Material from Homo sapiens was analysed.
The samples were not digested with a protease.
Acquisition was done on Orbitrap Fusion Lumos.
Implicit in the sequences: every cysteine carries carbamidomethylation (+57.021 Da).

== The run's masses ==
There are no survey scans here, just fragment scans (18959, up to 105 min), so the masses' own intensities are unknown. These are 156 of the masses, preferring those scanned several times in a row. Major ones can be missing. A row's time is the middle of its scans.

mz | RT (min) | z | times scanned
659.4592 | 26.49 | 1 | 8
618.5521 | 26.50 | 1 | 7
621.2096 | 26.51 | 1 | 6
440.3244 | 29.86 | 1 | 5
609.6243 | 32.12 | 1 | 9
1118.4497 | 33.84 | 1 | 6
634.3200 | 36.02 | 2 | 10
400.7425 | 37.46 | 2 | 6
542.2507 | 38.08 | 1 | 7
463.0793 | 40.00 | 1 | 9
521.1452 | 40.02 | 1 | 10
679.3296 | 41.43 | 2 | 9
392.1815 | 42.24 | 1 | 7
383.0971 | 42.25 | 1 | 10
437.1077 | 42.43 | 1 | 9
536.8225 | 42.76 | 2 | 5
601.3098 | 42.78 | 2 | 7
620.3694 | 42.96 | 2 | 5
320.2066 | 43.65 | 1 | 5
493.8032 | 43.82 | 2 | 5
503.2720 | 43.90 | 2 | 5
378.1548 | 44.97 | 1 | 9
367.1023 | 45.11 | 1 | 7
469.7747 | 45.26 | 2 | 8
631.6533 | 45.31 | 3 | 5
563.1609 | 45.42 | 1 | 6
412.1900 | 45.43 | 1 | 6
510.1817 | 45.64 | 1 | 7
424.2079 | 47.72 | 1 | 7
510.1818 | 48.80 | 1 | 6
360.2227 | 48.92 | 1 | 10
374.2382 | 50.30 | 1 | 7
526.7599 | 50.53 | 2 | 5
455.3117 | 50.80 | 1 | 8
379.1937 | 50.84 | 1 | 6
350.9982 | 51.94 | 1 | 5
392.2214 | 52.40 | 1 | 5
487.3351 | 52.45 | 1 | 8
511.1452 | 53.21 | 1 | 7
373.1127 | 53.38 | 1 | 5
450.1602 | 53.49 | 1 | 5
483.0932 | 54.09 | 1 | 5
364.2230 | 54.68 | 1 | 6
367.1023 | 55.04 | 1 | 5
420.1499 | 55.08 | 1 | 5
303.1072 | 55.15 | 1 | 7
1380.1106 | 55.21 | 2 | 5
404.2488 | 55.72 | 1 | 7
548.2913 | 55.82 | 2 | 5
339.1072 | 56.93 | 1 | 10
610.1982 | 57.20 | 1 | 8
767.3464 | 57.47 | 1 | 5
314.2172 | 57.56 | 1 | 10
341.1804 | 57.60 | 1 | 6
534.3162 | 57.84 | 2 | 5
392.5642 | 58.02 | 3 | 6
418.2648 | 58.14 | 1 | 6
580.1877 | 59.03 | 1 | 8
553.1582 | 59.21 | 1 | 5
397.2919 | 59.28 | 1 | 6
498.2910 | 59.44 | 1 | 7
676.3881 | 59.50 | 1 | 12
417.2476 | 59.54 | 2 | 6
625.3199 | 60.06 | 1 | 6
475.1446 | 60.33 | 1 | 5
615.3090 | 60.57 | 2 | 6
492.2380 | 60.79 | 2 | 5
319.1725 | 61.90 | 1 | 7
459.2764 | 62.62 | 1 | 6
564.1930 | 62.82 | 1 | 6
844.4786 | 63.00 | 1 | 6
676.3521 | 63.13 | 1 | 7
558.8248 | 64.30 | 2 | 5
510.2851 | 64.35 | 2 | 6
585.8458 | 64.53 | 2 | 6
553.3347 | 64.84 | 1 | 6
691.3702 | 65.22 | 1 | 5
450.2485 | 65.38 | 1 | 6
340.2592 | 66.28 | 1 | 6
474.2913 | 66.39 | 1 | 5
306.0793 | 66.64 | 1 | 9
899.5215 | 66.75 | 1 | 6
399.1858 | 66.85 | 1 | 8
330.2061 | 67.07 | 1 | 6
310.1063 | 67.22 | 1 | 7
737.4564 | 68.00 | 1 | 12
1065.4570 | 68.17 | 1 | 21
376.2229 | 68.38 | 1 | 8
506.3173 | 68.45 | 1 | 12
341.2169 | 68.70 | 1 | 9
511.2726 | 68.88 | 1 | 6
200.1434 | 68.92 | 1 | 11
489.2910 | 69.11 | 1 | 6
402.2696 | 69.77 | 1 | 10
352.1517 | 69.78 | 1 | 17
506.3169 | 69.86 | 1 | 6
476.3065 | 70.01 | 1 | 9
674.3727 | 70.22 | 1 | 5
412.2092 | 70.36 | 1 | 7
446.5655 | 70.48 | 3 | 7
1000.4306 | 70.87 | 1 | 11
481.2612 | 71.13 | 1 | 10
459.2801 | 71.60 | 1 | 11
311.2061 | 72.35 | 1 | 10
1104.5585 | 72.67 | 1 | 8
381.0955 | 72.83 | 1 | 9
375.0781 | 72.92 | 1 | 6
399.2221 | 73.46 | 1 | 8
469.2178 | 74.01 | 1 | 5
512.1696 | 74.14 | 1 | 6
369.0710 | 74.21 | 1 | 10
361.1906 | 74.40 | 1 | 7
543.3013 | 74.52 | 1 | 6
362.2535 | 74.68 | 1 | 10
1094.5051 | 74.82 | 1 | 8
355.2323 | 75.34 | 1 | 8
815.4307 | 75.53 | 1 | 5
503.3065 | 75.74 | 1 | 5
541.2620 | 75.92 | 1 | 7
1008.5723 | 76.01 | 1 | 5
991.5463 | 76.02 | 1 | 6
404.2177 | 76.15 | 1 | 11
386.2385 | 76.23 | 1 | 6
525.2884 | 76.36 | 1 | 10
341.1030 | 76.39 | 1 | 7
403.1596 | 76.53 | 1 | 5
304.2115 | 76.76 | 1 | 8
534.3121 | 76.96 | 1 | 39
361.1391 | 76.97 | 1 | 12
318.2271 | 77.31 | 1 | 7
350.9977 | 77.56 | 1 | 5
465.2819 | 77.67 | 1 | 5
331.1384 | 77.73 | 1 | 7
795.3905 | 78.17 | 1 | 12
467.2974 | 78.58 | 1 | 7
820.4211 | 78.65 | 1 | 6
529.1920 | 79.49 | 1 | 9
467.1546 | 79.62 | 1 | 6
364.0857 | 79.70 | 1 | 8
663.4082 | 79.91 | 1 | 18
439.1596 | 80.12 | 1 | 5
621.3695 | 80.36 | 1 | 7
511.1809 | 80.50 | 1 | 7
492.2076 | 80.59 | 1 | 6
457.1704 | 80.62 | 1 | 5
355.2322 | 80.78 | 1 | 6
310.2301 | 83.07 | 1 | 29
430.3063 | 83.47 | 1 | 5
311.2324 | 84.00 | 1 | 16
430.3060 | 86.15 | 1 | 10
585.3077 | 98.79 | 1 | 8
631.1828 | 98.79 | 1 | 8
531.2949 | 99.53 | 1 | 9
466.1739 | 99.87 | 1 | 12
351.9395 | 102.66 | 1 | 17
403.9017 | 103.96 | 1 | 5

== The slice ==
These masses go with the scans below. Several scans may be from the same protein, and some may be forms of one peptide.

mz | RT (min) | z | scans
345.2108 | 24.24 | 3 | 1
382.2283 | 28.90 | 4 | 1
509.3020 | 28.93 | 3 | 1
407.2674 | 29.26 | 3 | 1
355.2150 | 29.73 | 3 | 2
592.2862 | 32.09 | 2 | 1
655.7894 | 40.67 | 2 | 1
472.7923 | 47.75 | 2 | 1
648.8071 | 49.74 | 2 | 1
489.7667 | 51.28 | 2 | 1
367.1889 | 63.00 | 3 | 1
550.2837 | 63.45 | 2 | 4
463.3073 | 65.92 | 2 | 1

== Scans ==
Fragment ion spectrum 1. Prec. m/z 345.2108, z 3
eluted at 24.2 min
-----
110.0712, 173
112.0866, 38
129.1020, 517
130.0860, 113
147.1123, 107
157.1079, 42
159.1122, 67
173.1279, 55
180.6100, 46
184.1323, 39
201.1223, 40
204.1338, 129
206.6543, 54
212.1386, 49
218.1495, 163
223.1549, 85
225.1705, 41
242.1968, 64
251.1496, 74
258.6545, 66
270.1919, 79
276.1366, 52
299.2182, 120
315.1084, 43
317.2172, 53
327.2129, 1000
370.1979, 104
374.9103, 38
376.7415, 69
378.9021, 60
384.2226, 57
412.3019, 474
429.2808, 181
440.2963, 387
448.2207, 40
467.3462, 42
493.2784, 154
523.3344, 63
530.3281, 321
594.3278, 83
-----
Rank 1: RLGITM[+15.9949]KAK, 99%
Protein: G patch domain-containing protein 4 (GPATCH4, Q5T3I0)
Ion assignments:
147.11 → y1
218.15 → y2
493.28 → y4
594.33 → y5
270.19 → b2
327.21 → b3
440.30 → b4
129.10 → y1-H2O
130.09 → y1-NH3
201.12 → y2-NH3
429.28 → y4-CH4SO
530.33 → y5-CH4SO
212.14 → b4-NH3^2
523.33 → b5-H2O
242.20 → a2
299.22 → a3
412.30 → a4
276.14 → internal M[+15.9949]K
448.22 → internal TM[+15.9949]KA
112.09 → imm. R-NH3

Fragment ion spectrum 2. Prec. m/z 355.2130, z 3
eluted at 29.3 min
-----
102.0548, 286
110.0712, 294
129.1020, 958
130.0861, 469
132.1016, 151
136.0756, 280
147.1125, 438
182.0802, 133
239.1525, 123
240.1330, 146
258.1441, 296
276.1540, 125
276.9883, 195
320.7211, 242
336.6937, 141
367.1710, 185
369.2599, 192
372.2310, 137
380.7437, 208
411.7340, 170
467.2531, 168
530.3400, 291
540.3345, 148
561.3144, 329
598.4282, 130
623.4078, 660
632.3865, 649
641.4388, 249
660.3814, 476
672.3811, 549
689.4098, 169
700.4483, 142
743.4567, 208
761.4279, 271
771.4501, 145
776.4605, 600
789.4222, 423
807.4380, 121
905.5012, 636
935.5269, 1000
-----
Rank 1: KLRFSGVEK, 99%
Protein: Zinc finger MYM-type protein 3 (ZMYM3, Q14202)
Ion assignments:
147.11 → y1
276.15 → y2
935.53 → y8
632.39 → b5
689.41 → b6
129.10 → y1-H2O
130.09 → y1-NH3
258.14 → y2-H2O
672.38 → b6-NH3
336.69 → b6-NH3^2
771.45 → b7-NH3
102.05 → imm. E

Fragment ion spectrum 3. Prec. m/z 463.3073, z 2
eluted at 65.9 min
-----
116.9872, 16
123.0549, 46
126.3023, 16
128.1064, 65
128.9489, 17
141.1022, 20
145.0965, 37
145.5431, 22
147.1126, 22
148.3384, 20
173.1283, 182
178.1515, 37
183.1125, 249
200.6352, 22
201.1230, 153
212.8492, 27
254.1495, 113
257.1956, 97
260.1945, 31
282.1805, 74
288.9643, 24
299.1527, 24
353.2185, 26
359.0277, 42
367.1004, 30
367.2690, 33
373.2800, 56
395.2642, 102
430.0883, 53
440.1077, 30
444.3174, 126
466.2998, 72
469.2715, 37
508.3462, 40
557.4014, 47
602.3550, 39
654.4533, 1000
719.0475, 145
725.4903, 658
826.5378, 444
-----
Rank 1: VTAPIALLK, 98%
Protein: CDP-diacylglycerol--inositol 3-phosphatidyltransferase (CDIPT, O14735)
Ion assignments:
147.11 → y1
260.19 → y2
373.28 → y3
444.32 → y4
557.40 → y5
654.45 → y6
725.49 → y7
826.54 → y8
201.12 → b2
183.11 → b2-H2O
254.15 → b3-H2O
173.13 → a2
282.18 → internal API
353.22 → internal APIA
395.26 → internal PIAL
508.35 → internal PIALL

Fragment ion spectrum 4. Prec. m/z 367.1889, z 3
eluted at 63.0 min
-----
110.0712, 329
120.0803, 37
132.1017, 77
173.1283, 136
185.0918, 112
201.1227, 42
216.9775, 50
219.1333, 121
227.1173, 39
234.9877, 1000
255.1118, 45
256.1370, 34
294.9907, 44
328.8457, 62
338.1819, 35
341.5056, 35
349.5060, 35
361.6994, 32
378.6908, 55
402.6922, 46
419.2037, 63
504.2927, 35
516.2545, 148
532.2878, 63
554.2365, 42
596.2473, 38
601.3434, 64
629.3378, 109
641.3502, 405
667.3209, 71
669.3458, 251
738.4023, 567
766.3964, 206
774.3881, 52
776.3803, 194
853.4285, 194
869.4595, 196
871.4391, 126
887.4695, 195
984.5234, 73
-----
Rank 1: DPFRDLHSL, 99%
Protein: CDK5 regulatory subunit-associated protein 2 (CDK5RAP2, Q96SN8)
Ion assignments:
132.10 → y1
219.13 → y2
887.47 → y7
984.52 → y8
328.85 → y8^3
516.25 → b4
201.12 → y2-H2O
338.18 → y3-H2O
361.70 → y6-H2O^2
869.46 → y7-H2O
185.09 → a2
419.20 → internal FRD
532.29 → internal FRDL
629.34 → internal PFRDL
766.40 → internal PFRDLH
110.07 → imm. H
120.08 → imm. F

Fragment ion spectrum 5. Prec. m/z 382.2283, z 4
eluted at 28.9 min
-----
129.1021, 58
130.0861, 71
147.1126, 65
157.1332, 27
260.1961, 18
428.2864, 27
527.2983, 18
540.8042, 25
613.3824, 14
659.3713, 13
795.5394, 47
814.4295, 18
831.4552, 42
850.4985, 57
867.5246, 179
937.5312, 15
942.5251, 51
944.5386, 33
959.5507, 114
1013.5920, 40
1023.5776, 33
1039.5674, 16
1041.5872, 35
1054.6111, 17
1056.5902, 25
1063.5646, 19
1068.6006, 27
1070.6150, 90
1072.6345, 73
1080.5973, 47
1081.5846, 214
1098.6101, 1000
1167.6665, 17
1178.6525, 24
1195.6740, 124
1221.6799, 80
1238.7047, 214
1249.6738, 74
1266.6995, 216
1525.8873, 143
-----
Rank 1: RLRRLGDSSGPALK, 90%
Protein: Septin-9 (SEPTIN9, Q9UHD8)
Ion assignments:
147.11 → y1
260.20 → y2
428.29 → y4
659.37 → y7
867.52 → b7
1041.59 → b9
1098.61 → b10
1266.70 → b12
129.10 → y1-H2O
130.09 → y1-NH3
1238.70 → y12-H2O
850.50 → b7-NH3
937.53 → b8-NH3
1023.58 → b9-H2O
1080.60 → b10-H2O
1081.58 → b10-NH3
540.80 → b10-H2O^2
1249.67 → b12-NH3
1013.59 → a9
1070.62 → a10
1525.89 → prec

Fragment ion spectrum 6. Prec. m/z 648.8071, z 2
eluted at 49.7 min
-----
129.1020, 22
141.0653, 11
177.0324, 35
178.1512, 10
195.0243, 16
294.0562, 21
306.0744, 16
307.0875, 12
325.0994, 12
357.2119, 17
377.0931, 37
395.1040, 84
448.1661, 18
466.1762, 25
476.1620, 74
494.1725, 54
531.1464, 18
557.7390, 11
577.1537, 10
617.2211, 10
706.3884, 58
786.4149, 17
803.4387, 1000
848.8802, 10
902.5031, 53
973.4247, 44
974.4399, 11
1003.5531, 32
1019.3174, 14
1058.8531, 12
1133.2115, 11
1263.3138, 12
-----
Rank 1: no peptide assigned

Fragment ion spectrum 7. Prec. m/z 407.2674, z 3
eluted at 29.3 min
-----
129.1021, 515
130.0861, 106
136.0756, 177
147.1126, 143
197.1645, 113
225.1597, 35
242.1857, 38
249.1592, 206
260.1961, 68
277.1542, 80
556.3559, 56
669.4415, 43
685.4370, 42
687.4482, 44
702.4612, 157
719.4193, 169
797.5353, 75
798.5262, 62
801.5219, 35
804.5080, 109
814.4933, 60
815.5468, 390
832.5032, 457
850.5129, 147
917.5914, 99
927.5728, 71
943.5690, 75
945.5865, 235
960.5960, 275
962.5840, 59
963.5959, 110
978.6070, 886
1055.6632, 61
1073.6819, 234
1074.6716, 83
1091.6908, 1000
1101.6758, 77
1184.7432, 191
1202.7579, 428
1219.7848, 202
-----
Rank 1: KLYLSRAKLK, 99%
Protein: Calcium release-activated calcium channel protein 1 (ORAI1, Q96D31) (or a close relative)
Ion assignments:
147.11 → y1
260.20 → y2
702.46 → y6
815.55 → y7
978.61 → y8
1091.69 → y9
242.19 → b2
832.50 → b7
960.60 → b8
1073.68 → b9
129.10 → y1-H2O
130.09 → y1-NH3
685.44 → y6-NH3
797.54 → y7-H2O
1074.67 → y9-NH3
225.16 → b2-NH3
814.49 → b7-H2O
943.57 → b8-NH3
1055.66 → b9-H2O
804.51 → a7
1219.78 → prec
249.16 → internal LY-CO
277.15 → internal LY
136.08 → imm. Y

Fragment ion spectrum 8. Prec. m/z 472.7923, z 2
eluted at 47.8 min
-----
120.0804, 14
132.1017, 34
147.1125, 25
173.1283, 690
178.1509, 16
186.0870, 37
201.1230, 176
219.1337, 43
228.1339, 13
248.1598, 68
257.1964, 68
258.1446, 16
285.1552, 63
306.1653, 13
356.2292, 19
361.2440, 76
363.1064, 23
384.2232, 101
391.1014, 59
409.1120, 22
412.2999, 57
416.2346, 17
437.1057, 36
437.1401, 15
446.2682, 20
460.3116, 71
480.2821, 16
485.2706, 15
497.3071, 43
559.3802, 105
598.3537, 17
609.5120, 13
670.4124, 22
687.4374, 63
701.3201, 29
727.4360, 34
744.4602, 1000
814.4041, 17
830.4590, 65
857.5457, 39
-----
Rank 1: SLGQVVITK, 99%
Protein: Lysine-specific demethylase 4B (KDM4B, O94953)
Ion assignments:
147.11 → y1
248.16 → y2
361.24 → y3
460.31 → y4
559.38 → y5
687.44 → y6
744.46 → y7
857.55 → y8
201.12 → b2
258.14 → b3
485.27 → b5
670.41 → y6-NH3
727.44 → y7-NH3
173.13 → a2
186.09 → internal GQ
228.13 → internal QV
285.16 → internal GQV
384.22 → internal GQVV

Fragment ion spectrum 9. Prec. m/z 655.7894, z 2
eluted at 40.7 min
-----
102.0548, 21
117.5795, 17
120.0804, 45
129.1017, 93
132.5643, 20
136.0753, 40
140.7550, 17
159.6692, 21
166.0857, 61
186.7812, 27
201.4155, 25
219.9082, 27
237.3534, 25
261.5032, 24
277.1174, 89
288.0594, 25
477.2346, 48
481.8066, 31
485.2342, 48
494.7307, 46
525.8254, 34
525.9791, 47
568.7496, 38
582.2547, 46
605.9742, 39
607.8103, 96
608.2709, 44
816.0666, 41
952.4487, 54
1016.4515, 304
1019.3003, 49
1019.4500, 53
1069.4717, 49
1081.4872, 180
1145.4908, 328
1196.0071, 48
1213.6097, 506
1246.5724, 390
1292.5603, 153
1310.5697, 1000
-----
Rank 1: no reliable match

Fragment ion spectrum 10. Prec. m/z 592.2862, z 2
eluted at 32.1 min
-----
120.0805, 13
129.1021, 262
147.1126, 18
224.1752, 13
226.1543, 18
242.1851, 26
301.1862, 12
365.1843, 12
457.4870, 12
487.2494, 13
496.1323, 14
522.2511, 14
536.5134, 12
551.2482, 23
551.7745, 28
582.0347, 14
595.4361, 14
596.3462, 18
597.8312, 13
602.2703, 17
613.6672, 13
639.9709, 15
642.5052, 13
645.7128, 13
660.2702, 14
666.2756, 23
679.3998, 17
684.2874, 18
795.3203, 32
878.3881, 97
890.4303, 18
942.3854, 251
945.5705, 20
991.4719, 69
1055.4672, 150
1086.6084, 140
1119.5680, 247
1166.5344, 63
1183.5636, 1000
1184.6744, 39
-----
Rank 1: KLFEDGEM[+15.9949]AK, 99%
Protein: Diacylglycerol kinase alpha (DGKA, P23743)
Ion assignments:
147.11 → y1
365.18 → y3
551.25 → y5
666.28 → y6
795.32 → y7
942.39 → y8
1055.47 → y9
242.19 → b2
129.10 → y1-H2O
301.19 → y3-CH4SO
487.25 → y5-CH4SO
878.39 → y8-CH4SO
991.47 → y9-CH4SO
224.18 → b2-H2O
1183.56 → prec
120.08 → imm. F

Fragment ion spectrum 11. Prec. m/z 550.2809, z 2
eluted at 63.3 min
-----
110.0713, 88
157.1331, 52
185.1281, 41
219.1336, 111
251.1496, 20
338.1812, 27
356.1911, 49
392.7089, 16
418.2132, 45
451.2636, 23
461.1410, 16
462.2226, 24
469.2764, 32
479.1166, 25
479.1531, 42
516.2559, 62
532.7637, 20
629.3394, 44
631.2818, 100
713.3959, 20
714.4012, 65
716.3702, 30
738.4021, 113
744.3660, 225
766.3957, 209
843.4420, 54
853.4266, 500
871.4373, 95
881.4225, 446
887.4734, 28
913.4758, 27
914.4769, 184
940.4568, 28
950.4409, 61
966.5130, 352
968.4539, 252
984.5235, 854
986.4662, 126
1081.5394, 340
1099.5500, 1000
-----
The same neutral mass as scan 4, in a different charge state and at about the same time. The peaks in common include scan 4's b4, y2, y7 and y8.
Rank 1: DPFRDLHSL, 99%
Protein: CDK5 regulatory subunit-associated protein 2 (CDK5RAP2, Q96SN8)
Ion assignments:
219.13 → y2
356.19 → y3
469.28 → y4
887.47 → y7
984.52 → y8
516.26 → b4
631.28 → b5
744.37 → b6
881.42 → b7
968.45 → b8
338.18 → y3-H2O
451.26 → y4-H2O
966.51 → y8-H2O
950.44 → b8-H2O
716.37 → a6
853.43 → a7
940.46 → a8
1099.55 → prec
251.15 → internal LH
629.34 → internal PFRDL
766.40 → internal PFRDLH
110.07 → imm. H

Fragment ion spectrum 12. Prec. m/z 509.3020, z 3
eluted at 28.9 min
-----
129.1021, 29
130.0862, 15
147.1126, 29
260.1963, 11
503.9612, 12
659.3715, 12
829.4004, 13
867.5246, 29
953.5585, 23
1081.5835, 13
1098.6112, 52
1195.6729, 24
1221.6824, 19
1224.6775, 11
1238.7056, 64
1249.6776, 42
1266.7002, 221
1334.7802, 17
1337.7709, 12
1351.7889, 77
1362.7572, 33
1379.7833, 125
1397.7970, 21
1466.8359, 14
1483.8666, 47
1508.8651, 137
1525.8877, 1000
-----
Same neutral mass as scan 5, at another charge and at about the same time. Shared peaks include that scan's b7, b10, b12, y1, y2 and y7.
Rank 1: RLRRLGDSSGPALK, 90%
Protein: Septin-9 (SEPTIN9, Q9UHD8)
Ion assignments:
147.11 → y1
260.20 → y2
659.37 → y7
867.52 → b7
1098.61 → b10
1195.67 → b11
1266.70 → b12
1379.78 → b13
129.10 → y1-H2O
130.09 → y1-NH3
1238.71 → y12-H2O
1351.79 → y13-H2O
1081.58 → b10-NH3
1249.68 → b12-NH3
1362.76 → b13-NH3
1525.89 → prec

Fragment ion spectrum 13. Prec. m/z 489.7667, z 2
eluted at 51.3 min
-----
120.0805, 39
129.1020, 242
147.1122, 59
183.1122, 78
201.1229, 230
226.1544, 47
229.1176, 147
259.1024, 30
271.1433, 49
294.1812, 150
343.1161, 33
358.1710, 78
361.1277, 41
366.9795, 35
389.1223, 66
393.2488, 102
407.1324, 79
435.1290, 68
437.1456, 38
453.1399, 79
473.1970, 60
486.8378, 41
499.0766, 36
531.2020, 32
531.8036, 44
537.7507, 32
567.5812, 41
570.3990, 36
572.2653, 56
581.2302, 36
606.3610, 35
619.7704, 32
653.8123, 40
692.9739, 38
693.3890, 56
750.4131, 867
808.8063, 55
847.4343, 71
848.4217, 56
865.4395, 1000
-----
Rank 1: LDGSNVVFK, 99%
Protein: Prefoldin subunit 6 (PFDN6, O15212)
Ion assignments:
147.11 → y1
294.18 → y2
393.25 → y3
606.36 → y5
693.39 → y6
750.41 → y7
865.44 → y8
229.12 → b2
129.10 → y1-H2O
847.43 → y8-H2O
201.12 → a2
259.10 → internal GSN
358.17 → internal GSNV
120.08 → imm. F

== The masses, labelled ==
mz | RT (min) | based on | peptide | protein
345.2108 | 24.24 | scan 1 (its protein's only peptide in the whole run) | RLGITM[+15.9949]KAK | GPATCH4 (rests on one peptide)
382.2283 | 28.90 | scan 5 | RLRRLGDSSGPALK | SEPTIN9
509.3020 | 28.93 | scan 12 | RLRRLGDSSGPALK | SEPTIN9
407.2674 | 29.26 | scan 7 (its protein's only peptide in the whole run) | KLYLSRAKLK | ORAI1 (or a close relative) (rests on one peptide)
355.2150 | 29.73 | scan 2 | KLRFSGVEK | ZMYM3
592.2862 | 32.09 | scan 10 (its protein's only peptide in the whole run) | KLFEDGEM[+15.9949]AK | DGKA (rests on one peptide)
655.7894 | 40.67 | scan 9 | no label | -
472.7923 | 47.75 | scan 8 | SLGQVVITK | KDM4B
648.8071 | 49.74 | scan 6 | no label | -
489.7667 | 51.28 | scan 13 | LDGSNVVFK | PFDN6
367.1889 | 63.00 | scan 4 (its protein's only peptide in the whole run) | DPFRDLHSL | CDK5RAP2 (rests on one peptide)
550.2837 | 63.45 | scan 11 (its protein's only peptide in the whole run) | DPFRDLHSL | CDK5RAP2 (rests on one peptide)
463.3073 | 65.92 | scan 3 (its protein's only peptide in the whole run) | VTAPIALLK | CDIPT (rests on one peptide)